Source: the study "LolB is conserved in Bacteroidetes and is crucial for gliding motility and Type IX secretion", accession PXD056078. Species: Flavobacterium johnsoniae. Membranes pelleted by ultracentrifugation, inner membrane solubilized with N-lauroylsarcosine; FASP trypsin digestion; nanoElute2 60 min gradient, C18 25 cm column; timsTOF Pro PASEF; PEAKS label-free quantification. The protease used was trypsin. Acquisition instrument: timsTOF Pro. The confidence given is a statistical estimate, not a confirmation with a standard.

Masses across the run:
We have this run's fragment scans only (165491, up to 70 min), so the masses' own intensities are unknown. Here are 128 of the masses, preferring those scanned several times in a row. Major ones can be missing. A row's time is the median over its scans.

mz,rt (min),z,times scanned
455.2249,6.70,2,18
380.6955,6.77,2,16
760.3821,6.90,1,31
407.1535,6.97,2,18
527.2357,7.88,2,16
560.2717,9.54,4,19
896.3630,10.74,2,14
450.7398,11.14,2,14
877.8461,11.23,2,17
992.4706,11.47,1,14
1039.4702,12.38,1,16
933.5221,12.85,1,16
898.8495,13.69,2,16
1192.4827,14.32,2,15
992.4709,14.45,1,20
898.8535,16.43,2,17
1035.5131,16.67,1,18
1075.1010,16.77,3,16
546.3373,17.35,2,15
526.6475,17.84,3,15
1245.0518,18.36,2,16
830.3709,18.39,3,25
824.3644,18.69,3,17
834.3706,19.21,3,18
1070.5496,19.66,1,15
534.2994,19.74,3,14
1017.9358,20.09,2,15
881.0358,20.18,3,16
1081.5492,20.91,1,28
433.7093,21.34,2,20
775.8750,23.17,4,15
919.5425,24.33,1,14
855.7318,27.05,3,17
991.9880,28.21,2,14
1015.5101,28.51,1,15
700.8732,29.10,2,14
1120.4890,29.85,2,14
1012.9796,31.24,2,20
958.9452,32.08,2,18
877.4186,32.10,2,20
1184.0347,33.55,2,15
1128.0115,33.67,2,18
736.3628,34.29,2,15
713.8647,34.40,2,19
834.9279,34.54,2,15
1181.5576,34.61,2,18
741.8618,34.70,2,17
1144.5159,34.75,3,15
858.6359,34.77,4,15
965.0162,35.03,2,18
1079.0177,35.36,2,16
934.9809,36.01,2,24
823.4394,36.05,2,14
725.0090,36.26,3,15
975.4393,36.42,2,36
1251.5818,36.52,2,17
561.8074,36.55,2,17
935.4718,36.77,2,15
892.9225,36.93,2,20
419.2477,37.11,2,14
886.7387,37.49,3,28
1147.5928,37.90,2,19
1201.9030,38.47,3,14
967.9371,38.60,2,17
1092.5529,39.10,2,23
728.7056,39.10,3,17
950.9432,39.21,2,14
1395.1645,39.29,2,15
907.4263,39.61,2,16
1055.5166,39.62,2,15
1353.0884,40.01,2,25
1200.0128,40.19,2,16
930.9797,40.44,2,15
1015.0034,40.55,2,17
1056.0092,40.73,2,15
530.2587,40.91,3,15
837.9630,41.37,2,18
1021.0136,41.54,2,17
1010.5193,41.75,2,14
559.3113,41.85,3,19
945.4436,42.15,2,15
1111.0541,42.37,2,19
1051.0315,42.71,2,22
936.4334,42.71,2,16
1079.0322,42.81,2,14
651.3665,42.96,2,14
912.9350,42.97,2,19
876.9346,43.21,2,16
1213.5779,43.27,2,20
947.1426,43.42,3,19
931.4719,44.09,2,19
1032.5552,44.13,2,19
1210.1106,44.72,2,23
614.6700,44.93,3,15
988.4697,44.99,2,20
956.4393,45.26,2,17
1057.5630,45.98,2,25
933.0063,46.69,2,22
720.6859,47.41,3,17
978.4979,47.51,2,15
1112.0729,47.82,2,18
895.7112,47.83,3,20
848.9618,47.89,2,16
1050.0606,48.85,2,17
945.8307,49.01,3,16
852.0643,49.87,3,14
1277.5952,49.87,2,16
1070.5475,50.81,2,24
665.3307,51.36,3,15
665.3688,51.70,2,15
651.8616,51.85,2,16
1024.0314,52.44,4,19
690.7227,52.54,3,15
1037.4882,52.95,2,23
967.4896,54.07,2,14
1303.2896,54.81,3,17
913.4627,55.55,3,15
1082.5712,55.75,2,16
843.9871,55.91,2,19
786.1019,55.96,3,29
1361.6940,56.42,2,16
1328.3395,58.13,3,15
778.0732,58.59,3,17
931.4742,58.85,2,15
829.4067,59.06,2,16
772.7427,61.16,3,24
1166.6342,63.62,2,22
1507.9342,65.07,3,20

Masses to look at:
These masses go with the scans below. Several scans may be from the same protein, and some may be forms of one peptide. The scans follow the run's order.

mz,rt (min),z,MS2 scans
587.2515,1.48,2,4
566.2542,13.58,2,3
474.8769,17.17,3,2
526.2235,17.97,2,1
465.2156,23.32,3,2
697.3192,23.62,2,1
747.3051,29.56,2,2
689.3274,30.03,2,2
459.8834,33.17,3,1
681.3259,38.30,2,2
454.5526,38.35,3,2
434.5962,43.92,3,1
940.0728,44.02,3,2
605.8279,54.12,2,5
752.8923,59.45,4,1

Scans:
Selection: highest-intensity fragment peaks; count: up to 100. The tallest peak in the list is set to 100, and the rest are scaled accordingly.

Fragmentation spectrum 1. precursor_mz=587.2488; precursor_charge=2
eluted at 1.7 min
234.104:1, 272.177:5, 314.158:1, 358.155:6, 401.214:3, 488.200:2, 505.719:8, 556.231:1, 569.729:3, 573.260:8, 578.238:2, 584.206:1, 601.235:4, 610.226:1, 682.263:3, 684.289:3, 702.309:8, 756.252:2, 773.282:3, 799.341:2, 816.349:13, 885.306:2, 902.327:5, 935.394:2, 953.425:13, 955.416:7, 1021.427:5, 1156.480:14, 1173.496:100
Ranked matches:
* YGHNEGDEPR: 0.99
Protein: oxoglutarate dehydrogenase (succinyl-transferring) (SAMN05444388_101694, A0A1M6QCM0)
Fragment assignments: 272.18 -> y2, 358.16 -> b3, 401.21 -> y3, 505.72 -> y9++, 556.23 -> y5-NH3, 573.26 -> y5, 578.24 -> p-H2O++, 584.21 -> b5-NH3, 601.24 -> b5, 684.29 -> y6-H2O, 702.31 -> y6, 756.25 -> b7-NH3, 773.28 -> b7, 816.35 -> y7, 885.31 -> b8-NH3, 902.33 -> b8, 935.39 -> y8-H2O, 953.43 -> y8, 1173.50 -> p

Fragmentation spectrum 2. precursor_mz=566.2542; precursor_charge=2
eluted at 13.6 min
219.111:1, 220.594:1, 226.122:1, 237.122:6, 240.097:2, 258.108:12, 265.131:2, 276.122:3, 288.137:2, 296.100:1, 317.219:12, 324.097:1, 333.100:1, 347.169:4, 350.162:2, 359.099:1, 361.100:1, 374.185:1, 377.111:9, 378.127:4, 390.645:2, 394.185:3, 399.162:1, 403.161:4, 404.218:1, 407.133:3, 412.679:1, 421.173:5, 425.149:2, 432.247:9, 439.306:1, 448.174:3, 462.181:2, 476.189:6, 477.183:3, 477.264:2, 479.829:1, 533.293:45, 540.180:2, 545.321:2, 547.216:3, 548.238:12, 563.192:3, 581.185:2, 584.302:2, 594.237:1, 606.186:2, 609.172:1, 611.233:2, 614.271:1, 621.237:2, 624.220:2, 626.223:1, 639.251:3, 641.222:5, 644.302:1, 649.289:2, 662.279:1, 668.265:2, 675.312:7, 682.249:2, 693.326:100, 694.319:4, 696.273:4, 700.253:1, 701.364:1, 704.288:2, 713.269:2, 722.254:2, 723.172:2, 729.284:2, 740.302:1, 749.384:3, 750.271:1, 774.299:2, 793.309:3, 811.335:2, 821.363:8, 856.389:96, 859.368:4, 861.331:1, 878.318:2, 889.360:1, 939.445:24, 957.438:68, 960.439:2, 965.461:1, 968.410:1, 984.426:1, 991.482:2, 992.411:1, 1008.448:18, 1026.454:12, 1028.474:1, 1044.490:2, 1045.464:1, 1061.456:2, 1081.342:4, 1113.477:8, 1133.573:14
Ranked matches:
* SSTYC(cam)TDVAK: 0.99
Protein: oxoglutarate dehydrogenase (succinyl-transferring) (SAMN05444388_101694, A0A1M6QCM0)
Fragment assignments: 258.11 -> b3-H2O, 276.12 -> b3, 317.22 -> y3, 347.17 -> y6++, 377.11 -> C(cam)TD internal, 421.17 -> b4-H2O, 425.15 -> TYC(cam) internal, 432.25 -> y4, 533.29 -> y5, 540.18 -> YC(cam)TD internal, 675.31 -> y6-H2O, 682.25 -> b6-H2O, 693.33 -> y6, 856.39 -> y7, 957.44 -> y8, 1026.45 -> y9-H2O

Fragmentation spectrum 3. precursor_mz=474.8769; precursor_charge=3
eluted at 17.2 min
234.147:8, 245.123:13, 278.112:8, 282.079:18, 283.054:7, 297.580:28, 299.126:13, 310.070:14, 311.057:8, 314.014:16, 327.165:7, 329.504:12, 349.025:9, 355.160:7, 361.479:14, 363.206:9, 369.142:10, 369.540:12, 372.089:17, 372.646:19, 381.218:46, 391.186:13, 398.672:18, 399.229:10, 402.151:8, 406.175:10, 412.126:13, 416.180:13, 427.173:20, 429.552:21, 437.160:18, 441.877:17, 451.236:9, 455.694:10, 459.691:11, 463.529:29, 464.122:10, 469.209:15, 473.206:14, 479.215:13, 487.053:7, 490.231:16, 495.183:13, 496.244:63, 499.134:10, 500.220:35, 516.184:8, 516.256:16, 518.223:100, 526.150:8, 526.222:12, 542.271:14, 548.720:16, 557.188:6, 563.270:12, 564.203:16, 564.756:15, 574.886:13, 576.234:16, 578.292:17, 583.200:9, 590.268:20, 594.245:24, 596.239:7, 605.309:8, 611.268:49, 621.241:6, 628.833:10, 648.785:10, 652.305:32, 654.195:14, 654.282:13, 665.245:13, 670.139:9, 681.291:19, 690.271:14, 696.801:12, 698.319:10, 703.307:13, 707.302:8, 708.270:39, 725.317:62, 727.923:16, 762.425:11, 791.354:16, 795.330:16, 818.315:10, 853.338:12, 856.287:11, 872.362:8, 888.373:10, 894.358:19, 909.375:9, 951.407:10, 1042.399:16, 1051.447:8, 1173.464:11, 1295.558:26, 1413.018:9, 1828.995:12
Ranked matches:
* QDKYYNDDFSK: 0.99
Protein: oxoglutarate dehydrogenase (succinyl-transferring) (SAMN05444388_101694, A0A1M6QCM0)
Fragment assignments: 234.15 -> y2, 355.16 -> b3-NH3, 363.21 -> y3-H2O, 381.22 -> y3, 455.69 -> b7-NH3++, 469.21 -> p-NH3+++, 479.22 -> y4-NH3, 496.24 -> y4, 518.22 -> b4-NH3, 526.22 -> y8++, 590.27 -> y9++, 594.25 -> y5-NH3, 611.27 -> y5, 681.29 -> b5-NH3, 698.32 -> b5, 707.30 -> y6-H2O, 708.27 -> y6-NH3, 725.32 -> y6, 795.33 -> b6-NH3, 888.37 -> y7, 909.38 -> b7-H2O, 1042.40 -> b8, 1051.45 -> y8

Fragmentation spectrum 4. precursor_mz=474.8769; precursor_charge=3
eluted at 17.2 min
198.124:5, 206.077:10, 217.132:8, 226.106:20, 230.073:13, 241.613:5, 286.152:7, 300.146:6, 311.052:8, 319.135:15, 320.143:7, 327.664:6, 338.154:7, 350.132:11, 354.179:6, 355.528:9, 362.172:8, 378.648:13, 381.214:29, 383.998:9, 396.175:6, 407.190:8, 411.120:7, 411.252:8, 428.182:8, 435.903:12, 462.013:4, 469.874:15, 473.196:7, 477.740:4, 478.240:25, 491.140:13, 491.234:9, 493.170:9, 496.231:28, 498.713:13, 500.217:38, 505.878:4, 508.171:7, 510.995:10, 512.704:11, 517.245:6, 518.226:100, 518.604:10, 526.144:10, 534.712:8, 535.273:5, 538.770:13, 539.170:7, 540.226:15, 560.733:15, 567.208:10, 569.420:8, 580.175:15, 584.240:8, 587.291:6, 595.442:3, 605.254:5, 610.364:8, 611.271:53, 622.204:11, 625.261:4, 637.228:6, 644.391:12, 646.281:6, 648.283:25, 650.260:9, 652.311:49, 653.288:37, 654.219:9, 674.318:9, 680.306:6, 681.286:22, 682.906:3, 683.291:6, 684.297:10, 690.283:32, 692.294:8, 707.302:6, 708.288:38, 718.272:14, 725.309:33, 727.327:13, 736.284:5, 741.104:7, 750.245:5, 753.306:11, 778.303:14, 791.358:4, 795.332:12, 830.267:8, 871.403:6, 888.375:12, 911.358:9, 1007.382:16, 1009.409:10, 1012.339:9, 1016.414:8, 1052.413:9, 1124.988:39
The same precursor as scan 3 and at about the same time. Recurring here: that scan's y3, y5, y6 and y7.
Ranked matches:
* QDKYYNDDFSK: 0.99
Protein: oxoglutarate dehydrogenase (succinyl-transferring) (SAMN05444388_101694, A0A1M6QCM0)
Fragment assignments: 354.18 -> b3-H2O, 381.21 -> y3, 407.19 -> DKY internal, 496.23 -> y4, 508.17 -> YNDD internal, 512.70 -> b8-H2O++, 517.25 -> b4-H2O, 518.23 -> b4-NH3, 611.27 -> y5, 680.31 -> b5-H2O, 681.29 -> b5-NH3, 707.30 -> y6-H2O, 708.29 -> y6-NH3, 725.31 -> y6, 795.33 -> b6-NH3, 888.38 -> y7

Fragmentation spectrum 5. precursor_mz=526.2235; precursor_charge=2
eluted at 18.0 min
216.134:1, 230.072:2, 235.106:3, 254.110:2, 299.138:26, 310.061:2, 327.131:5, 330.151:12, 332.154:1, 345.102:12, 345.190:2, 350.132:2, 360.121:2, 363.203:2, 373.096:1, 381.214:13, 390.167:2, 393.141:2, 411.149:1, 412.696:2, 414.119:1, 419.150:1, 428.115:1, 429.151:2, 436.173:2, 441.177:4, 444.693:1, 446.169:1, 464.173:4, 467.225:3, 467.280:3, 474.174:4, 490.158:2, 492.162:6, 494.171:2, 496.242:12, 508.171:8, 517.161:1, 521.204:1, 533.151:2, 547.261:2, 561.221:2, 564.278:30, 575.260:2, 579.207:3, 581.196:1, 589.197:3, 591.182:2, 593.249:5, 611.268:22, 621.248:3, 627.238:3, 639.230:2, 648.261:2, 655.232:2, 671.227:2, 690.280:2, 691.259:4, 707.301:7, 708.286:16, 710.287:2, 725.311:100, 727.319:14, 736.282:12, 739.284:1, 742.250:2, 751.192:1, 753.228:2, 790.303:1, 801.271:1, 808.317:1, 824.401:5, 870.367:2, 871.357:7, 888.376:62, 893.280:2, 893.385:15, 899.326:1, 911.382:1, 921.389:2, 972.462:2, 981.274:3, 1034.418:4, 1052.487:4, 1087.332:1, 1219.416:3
Against scan 3, this peptide measures about 371.18 Da lighter. Shared peaks include that scan's y3, y4, y5, y6 and y7. Shifted by that mass: scan 3's b8 to 671.23 (b5 here).
Ranked matches:
* YYNDDFSK: 0.99
Protein: oxoglutarate dehydrogenase (succinyl-transferring) (SAMN05444388_101694, A0A1M6QCM0)
Fragment assignments: 216.13 -> y2-H2O, 235.11 -> FS internal, 299.14 -> a2, 327.13 -> b2, 345.10 -> NDD internal, 363.20 -> y3-H2O, 381.21 -> y3, 393.14 -> YND internal, 436.17 -> y7-NH3++, 441.18 -> b3, 444.69 -> y7++, 496.24 -> y4, 508.17 -> YNDD internal, 611.27 -> y5, 671.23 -> b5, 707.30 -> y6-H2O, 708.29 -> y6-NH3, 725.31 -> y6, 801.27 -> b6-NH3, 870.37 -> y7-H2O, 871.36 -> y7-NH3, 888.38 -> y7

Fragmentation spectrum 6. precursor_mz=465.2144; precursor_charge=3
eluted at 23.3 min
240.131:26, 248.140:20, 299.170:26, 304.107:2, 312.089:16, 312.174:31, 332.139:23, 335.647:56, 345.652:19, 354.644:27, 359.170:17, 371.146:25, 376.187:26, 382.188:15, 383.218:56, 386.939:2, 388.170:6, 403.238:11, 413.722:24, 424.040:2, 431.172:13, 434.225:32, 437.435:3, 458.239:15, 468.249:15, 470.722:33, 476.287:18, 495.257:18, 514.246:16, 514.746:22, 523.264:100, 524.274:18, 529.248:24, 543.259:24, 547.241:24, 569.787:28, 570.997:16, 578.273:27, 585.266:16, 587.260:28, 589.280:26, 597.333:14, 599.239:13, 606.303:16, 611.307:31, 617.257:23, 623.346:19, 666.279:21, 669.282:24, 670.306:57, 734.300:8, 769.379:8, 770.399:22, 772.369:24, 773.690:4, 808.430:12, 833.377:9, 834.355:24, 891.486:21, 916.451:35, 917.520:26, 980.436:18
Ranked matches:
* GVEQFVM(ox)GM(ox)AHR: 0.90
Protein: oxoglutarate dehydrogenase (succinyl-transferring) (SAMN05444388_101694, A0A1M6QCM0)
Fragment assignments: 312.17 -> y2, 383.22 -> y3, 543.26 -> b5-H2O, 587.26 -> y5, 670.31 -> y6-CH4SO, 734.30 -> y6, 833.38 -> y7, 980.44 -> y8

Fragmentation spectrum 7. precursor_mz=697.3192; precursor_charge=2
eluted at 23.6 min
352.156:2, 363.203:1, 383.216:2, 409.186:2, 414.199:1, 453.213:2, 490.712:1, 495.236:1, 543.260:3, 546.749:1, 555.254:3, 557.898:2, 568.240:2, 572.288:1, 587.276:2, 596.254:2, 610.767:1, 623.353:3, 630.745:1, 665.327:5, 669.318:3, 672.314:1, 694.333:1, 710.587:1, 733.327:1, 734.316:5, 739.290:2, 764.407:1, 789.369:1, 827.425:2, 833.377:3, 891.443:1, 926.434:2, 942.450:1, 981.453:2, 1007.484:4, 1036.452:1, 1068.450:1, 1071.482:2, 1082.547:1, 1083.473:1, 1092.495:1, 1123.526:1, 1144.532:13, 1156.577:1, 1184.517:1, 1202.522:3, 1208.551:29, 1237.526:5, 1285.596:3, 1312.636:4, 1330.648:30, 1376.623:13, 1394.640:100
The same neutral mass as scan 6, in a different charge state and at about the same time. Shared peaks include that scan's y3, y6 and y7.
Ranked matches:
* GVEQFVM(ox)GM(ox)AHR: 0.90
Protein: oxoglutarate dehydrogenase (succinyl-transferring) (SAMN05444388_101694, A0A1M6QCM0)
Fragment assignments: 383.22 -> y3, 414.20 -> b4, 543.26 -> b5-H2O, 587.28 -> y5, 610.77 -> y10-NH3++, 665.33 -> p-CH4SO++, 734.32 -> y6, 789.37 -> b7-H2O, 833.38 -> y7
Likely interfering peptide: SVHEDGM(ox)FLTSR, 2+, precursor 697.82. Ions: 453.21 -> b4, 568.24 -> b5, 623.35 -> y5, 1071.48 -> y9

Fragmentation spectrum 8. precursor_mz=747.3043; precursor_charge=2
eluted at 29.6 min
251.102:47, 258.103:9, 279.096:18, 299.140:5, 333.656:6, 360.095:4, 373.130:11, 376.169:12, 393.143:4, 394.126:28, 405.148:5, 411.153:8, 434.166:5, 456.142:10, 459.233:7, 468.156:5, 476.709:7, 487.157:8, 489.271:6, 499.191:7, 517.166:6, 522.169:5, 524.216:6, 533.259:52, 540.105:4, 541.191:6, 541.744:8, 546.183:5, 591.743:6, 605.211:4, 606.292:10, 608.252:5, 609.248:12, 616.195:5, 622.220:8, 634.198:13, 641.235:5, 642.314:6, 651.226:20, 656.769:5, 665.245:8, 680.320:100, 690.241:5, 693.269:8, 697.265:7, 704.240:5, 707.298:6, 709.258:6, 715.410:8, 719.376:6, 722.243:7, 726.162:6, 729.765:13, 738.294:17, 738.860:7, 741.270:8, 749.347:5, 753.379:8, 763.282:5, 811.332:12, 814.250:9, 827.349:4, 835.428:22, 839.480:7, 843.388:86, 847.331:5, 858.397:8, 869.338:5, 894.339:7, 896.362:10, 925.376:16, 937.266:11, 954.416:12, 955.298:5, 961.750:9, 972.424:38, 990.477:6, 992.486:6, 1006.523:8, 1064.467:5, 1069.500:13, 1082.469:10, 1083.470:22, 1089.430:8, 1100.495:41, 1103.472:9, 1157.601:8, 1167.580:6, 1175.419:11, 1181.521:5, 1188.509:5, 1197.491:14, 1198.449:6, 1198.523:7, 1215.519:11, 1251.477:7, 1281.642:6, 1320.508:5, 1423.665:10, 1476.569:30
Ranked matches:
* DYDQEYFDGDVK: 0.99
Protein: oxoglutarate dehydrogenase (succinyl-transferring) (SAMN05444388_101694, A0A1M6QCM0)
Fragment assignments: 251.10 -> a2, 279.10 -> b2, 394.13 -> b3, 533.26 -> y5, 541.74 -> y9-H2O++, 608.25 -> y10++, 634.20 -> b5-NH3, 651.23 -> b5, 680.32 -> y6, 738.29 -> p-H2O++, 843.39 -> y7, 954.42 -> y8-H2O, 972.42 -> y8, 1082.47 -> y9-H2O, 1083.47 -> y9-NH3, 1100.50 -> y9, 1197.49 -> y10-H2O, 1215.52 -> y10

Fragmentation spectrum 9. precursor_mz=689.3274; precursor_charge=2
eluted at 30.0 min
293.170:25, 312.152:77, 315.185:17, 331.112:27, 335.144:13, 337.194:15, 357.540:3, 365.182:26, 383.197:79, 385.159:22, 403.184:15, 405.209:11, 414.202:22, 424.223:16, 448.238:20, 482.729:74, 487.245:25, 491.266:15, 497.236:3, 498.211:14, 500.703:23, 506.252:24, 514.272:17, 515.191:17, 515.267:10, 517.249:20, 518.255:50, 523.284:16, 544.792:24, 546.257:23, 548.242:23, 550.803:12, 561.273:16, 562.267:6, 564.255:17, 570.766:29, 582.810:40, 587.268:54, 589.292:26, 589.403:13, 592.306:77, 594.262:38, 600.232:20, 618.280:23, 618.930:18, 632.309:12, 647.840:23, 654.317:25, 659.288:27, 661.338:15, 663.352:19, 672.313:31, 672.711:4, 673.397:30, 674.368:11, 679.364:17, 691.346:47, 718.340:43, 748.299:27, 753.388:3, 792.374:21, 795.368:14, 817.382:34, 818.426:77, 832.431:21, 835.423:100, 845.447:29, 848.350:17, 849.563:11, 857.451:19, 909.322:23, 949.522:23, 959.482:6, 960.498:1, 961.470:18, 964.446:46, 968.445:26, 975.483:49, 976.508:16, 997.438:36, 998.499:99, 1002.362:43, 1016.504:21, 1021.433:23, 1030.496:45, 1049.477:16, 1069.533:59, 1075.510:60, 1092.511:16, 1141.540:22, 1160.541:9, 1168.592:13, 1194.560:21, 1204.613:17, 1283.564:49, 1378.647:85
Against scan 6, this peptide measures about 15.98 Da lighter. Recurring here: scan 6's y5. Moved by the same mass: scan 6's y7 to 817.38, y8 to 964.45.
Ranked matches:
* GVEQFVMGM(ox)AHR: 0.85
Protein: oxoglutarate dehydrogenase (succinyl-transferring) (SAMN05444388_101694, A0A1M6QCM0)
Fragment assignments: 414.20 -> b4, 482.73 -> y8++, 561.27 -> b5, 587.27 -> y5, 654.32 -> y6-CH4SO, 753.39 -> y7-CH4SO, 817.38 -> y7, 964.45 -> y8, 1092.51 -> y9

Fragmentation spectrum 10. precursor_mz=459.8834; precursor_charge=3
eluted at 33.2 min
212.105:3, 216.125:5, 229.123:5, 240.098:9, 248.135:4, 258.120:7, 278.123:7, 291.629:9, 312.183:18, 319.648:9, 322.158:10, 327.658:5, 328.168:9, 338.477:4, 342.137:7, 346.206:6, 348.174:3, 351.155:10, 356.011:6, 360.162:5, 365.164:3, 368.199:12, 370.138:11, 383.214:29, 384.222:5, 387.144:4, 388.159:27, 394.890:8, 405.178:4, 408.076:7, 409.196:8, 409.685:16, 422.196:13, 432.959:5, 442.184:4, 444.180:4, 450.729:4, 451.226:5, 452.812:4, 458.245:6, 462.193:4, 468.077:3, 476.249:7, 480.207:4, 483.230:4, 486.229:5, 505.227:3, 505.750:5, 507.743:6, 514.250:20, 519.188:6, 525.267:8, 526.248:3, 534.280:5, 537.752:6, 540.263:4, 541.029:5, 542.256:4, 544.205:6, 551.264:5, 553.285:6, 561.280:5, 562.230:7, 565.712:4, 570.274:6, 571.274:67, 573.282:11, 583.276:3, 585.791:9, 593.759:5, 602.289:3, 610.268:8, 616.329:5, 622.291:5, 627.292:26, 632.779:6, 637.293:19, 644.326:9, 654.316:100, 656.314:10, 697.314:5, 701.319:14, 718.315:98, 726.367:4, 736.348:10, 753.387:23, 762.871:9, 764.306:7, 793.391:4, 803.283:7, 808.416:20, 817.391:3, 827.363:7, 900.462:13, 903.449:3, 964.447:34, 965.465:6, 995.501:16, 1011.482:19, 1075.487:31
Compared with scan 6, this peptide measures about 15.99 Da lighter. The peaks in common include that scan's y2 and y3. Shifted by that mass: that scan's y5 to 571.27, y6 to 718.32, y7 to 817.39, y8 to 964.45.
Ranked matches:
* GVEQFVM(ox)GMAHR: 0.99
Protein: oxoglutarate dehydrogenase (succinyl-transferring) (SAMN05444388_101694, A0A1M6QCM0)
Fragment assignments: 312.18 -> y2, 383.21 -> y3, 405.18 -> EQF internal, 409.20 -> y7++, 514.25 -> y4, 571.27 -> y5, 593.76 -> b11-NH3++, 654.32 -> y6-CH4SO, 718.32 -> y6, 753.39 -> y7-CH4SO, 817.39 -> y7, 964.45 -> y8, 1075.49 -> y9-NH3

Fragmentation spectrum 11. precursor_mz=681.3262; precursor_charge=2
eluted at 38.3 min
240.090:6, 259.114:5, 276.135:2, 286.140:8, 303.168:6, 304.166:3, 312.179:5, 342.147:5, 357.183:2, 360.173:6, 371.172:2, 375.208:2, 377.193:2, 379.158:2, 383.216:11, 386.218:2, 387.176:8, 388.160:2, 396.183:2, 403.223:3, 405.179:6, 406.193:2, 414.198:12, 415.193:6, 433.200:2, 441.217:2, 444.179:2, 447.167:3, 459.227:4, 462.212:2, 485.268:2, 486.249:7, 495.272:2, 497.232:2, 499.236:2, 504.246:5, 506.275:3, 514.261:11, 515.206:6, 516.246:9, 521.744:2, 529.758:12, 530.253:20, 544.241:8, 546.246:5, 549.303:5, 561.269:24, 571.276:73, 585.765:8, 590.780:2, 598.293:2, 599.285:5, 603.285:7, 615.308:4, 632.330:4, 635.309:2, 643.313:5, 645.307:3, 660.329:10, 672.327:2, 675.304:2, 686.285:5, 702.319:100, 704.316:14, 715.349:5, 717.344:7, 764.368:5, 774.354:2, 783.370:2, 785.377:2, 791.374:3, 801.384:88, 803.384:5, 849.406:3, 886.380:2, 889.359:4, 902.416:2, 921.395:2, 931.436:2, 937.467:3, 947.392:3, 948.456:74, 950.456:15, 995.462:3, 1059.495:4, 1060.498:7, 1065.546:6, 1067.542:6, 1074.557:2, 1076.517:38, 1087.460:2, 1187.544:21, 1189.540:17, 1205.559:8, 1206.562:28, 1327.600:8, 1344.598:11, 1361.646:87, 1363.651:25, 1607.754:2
Relative to scan 10, the neutral mass is about 15.99 Da lighter. Recurring here: that scan's y2, y3, y4 and y5. Moved by the same mass: that scan's y6 to 702.32, y7 to 801.38, y8 to 948.46.
Ranked matches:
* GVEQFVMGMAHR: 0.99
Protein: oxoglutarate dehydrogenase (succinyl-transferring) (SAMN05444388_101694, A0A1M6QCM0)
Fragment assignments: 276.14 -> QF internal, 286.14 -> b3, 312.18 -> y2, 383.22 -> y3, 396.18 -> b4-H2O, 405.18 -> EQF internal, 414.20 -> b4, 497.23 -> y4-NH3, 504.25 -> VEQF internal, 514.26 -> y4, 530.25 -> y9-NH3++, 544.24 -> b5-NH3, 561.27 -> b5, 571.28 -> y5, 585.77 -> b11-NH3++, 603.29 -> y10++, 643.31 -> b6-NH3, 660.33 -> b6, 672.33 -> p-H2O++, 702.32 -> y6, 774.35 -> b7-NH3, 791.37 -> b7, 801.38 -> y7, 931.44 -> y8-NH3, 948.46 -> y8, 1059.50 -> y9-NH3, 1076.52 -> y9, 1187.54 -> b11, 1205.56 -> y10, 1361.65 -> p

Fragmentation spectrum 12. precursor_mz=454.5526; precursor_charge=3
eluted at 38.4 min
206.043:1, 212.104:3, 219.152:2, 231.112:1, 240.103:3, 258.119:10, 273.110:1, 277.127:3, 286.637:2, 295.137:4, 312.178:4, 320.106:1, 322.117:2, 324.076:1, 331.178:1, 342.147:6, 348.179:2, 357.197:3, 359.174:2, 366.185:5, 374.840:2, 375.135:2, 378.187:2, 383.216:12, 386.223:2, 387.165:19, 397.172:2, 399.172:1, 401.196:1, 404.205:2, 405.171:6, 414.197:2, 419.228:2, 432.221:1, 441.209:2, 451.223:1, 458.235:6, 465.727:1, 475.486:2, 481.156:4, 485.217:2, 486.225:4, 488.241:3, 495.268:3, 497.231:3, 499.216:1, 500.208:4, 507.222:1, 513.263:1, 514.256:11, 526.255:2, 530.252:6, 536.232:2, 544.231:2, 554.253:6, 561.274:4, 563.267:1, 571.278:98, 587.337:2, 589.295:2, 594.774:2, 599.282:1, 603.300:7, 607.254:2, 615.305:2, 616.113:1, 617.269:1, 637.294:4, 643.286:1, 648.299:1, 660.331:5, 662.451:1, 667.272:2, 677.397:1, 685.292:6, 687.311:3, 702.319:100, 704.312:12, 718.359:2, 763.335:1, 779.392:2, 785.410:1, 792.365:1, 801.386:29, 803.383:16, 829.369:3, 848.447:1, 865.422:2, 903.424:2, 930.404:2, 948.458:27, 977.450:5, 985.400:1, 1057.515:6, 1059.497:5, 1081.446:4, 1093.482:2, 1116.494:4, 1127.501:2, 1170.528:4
Same neutral mass as scan 11, at another charge and at about the same time. The peaks in common include scan 11's b6, y2, y3, y4, y5, y6, y7 and y8.
Ranked matches:
* GVEQFVMGMAHR: 0.99
Protein: oxoglutarate dehydrogenase (succinyl-transferring) (SAMN05444388_101694, A0A1M6QCM0)
Fragment assignments: 312.18 -> y2, 366.19 -> y3-NH3, 378.19 -> FVM internal, 383.22 -> y3, 397.17 -> b4-NH3, 401.20 -> y7++, 414.20 -> b4, 497.23 -> y4-NH3, 514.26 -> y4, 530.25 -> y9-NH3++, 554.25 -> y5-NH3, 561.27 -> b5, 571.28 -> y5, 594.77 -> y10-NH3++, 660.33 -> b6, 685.29 -> y6-NH3, 702.32 -> y6, 801.39 -> y7, 948.46 -> y8, 1059.50 -> y9-NH3

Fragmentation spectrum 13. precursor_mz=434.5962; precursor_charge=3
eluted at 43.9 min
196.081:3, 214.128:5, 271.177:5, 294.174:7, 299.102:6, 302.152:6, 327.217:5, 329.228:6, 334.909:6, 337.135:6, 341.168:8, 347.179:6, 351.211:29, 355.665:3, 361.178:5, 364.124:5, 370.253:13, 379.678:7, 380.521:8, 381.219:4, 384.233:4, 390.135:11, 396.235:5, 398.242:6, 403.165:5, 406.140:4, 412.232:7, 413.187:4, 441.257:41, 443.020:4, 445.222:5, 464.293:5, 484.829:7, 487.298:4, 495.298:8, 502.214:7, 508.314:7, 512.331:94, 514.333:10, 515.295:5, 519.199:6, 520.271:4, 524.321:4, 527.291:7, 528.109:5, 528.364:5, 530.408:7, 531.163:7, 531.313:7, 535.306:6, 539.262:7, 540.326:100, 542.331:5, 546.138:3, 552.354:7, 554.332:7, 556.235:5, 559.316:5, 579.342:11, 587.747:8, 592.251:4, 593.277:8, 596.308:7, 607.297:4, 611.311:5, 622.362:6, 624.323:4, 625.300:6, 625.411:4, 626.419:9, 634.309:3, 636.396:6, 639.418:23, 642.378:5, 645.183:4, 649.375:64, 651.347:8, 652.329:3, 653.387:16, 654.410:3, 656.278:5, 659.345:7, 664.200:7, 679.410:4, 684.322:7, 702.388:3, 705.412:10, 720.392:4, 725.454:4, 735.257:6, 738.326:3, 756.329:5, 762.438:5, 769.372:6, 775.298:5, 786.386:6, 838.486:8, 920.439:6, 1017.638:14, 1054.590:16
Ranked matches:
* GRLNVLANIFGK: 0.95
Protein: oxoglutarate dehydrogenase (succinyl-transferring) (SAMN05444388_101694, A0A1M6QCM0)
Fragment assignments: 214.13 -> b2, 327.22 -> b3, 384.23 -> RLN internal, 398.24 -> NVLA internal, 441.26 -> b4, 464.29 -> y4, 512.33 -> a5, 540.33 -> b5, 649.38 -> y6, 762.44 -> y7, 838.49 -> b8

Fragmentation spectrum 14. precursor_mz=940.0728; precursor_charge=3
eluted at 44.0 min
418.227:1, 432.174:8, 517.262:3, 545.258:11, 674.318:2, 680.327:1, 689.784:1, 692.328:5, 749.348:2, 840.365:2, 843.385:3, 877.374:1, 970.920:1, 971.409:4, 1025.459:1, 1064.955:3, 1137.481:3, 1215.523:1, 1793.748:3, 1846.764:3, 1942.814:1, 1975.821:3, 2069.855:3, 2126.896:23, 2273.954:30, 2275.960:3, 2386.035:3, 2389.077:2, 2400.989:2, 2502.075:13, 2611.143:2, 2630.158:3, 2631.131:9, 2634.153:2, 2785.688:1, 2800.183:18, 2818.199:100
Against scan 8, the neutral mass is about 1324.60 Da heavier. Shared peaks include that scan's y6, y7 and y10. Shifted by that mass: that scan's b5 to 1975.82 (b17 here).
Ranked matches:
* STQDIFGEFDGKDYDQEYFDGDVK: 0.99
Protein: oxoglutarate dehydrogenase (succinyl-transferring) (SAMN05444388_101694, A0A1M6QCM0)
Fragment assignments: 418.23 -> y4, 432.17 -> b4, 517.26 -> a5, 545.26 -> b5, 674.32 -> b6-H2O, 680.33 -> y6, 689.78 -> y11++, 692.33 -> b6, 749.35 -> b7, 843.39 -> y7, 877.37 -> y22+++, 970.92 -> y16++, 1025.46 -> b9, 1137.48 -> y19++, 1215.52 -> y10, 1793.75 -> y15, 1846.76 -> b16, 1975.82 -> b17, 2069.86 -> y17, 2126.90 -> y18, 2273.95 -> y19, 2400.99 -> b20, 2502.08 -> y21, 2630.16 -> y22, 2818.20 -> p

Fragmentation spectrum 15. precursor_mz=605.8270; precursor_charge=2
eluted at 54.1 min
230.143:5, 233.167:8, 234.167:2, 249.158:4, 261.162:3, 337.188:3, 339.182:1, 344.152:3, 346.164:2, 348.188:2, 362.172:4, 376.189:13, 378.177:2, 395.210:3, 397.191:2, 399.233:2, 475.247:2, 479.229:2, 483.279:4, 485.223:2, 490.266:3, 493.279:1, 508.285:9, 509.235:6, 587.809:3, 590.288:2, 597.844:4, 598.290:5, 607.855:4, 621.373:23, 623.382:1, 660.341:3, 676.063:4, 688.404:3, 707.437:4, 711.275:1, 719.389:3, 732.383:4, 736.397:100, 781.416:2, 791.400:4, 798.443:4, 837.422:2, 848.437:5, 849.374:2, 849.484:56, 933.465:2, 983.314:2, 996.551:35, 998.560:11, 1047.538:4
Ranked matches:
* DVFIDLLGYR: 0.99
Protein: oxoglutarate dehydrogenase (succinyl-transferring) (SAMN05444388_101694, A0A1M6QCM0)
Fragment assignments: 233.17 -> FI-CO internal, 261.16 -> FI internal, 362.17 -> b3, 376.19 -> FID internal, 378.18 -> y3-NH3, 395.21 -> y3, 475.25 -> b4, 490.27 -> y8-NH3++, 508.29 -> y4, 590.29 -> b5, 621.37 -> y5, 736.40 -> y6, 798.44 -> b7-H2O, 849.48 -> y7, 996.55 -> y8

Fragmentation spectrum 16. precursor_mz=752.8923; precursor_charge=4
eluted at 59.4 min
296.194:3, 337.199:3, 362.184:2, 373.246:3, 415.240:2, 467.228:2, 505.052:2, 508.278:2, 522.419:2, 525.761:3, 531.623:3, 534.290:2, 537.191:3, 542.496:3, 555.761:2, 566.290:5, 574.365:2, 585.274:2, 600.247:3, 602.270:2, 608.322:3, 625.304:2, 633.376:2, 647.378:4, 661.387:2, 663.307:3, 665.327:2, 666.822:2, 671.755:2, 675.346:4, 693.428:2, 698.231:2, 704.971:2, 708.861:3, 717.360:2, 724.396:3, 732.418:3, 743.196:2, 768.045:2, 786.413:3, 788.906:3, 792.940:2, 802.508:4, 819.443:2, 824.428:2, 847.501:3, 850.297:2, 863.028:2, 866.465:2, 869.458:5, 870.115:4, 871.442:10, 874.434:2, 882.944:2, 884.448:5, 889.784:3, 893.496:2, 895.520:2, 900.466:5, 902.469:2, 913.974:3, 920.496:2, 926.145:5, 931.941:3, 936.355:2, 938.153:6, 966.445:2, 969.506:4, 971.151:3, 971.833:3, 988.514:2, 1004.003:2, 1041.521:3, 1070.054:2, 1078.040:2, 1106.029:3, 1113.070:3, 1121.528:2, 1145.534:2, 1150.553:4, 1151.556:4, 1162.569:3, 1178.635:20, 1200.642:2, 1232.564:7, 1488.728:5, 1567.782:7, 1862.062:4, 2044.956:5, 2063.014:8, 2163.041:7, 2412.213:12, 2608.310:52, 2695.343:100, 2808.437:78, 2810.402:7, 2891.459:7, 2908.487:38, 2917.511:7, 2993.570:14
Ranked matches:
* VTLSPVLHVNADDAEAVVHAVSFALDYR: 0.99
Protein: oxoglutarate dehydrogenase (succinyl-transferring) (SAMN05444388_101694, A0A1M6QCM0)
Fragment assignments: 296.19 -> b3-H2O, 566.29 -> y4, 724.40 -> y13++, 788.91 -> y14++, 824.43 -> y15++, 847.50 -> b8, 866.47 -> b17++, 870.12 -> y24+++, 871.44 -> y7, 966.45 -> y18-NH3++, 1041.52 -> y9, 1113.07 -> b22++, 2044.96 -> y19-H2O, 2063.01 -> y19, 2412.21 -> y22, 2608.31 -> y24, 2695.34 -> y25, 2808.44 -> y26, 2891.46 -> y27-H2O

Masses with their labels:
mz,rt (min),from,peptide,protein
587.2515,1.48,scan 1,YGHNEGDEPR,oxoglutarate dehydrogenase (succinyl-transferring) (A0A1M6QCM0)
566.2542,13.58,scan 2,SSTYC(cam)TDVAK,oxoglutarate dehydrogenase (succinyl-transferring) (A0A1M6QCM0)
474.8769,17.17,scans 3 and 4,QDKYYNDDFSK,oxoglutarate dehydrogenase (succinyl-transferring) (A0A1M6QCM0)
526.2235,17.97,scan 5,YYNDDFSK,oxoglutarate dehydrogenase (succinyl-transferring) (A0A1M6QCM0)
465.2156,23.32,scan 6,GVEQFVM(ox)GM(ox)AHR,oxoglutarate dehydrogenase (succinyl-transferring) (A0A1M6QCM0)
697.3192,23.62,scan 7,GVEQFVM(ox)GM(ox)AHR,oxoglutarate dehydrogenase (succinyl-transferring) (A0A1M6QCM0)
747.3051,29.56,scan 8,DYDQEYFDGDVK,oxoglutarate dehydrogenase (succinyl-transferring) (A0A1M6QCM0)
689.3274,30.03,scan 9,GVEQFVMGM(ox)AHR,oxoglutarate dehydrogenase (succinyl-transferring) (A0A1M6QCM0)
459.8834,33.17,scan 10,GVEQFVM(ox)GMAHR,oxoglutarate dehydrogenase (succinyl-transferring) (A0A1M6QCM0)
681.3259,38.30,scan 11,GVEQFVMGMAHR,oxoglutarate dehydrogenase (succinyl-transferring) (A0A1M6QCM0)
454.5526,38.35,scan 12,GVEQFVMGMAHR,oxoglutarate dehydrogenase (succinyl-transferring) (A0A1M6QCM0)
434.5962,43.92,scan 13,GRLNVLANIFGK,oxoglutarate dehydrogenase (succinyl-transferring) (A0A1M6QCM0)
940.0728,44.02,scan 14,STQDIFGEFDGKDYDQEYFDGDVK,oxoglutarate dehydrogenase (succinyl-transferring) (A0A1M6QCM0)
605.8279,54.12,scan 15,DVFIDLLGYR,oxoglutarate dehydrogenase (succinyl-transferring) (A0A1M6QCM0)
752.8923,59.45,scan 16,VTLSPVLHVNADDAEAVVHAVSFALDYR,oxoglutarate dehydrogenase (succinyl-transferring) (A0A1M6QCM0)

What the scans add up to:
- Scans 1, 2, 3, 4, 5, 6, 7, 8, 9, 10, 11, 12, 13, 14, 15 and 16: 10 peptides of oxoglutarate dehydrogenase (succinyl-transferring) (SAMN05444388_101694, A0A1M6QCM0). These scans cover residues 238-285, 328-338, 393-430, 436-445 and 447-456 of its 924 residues.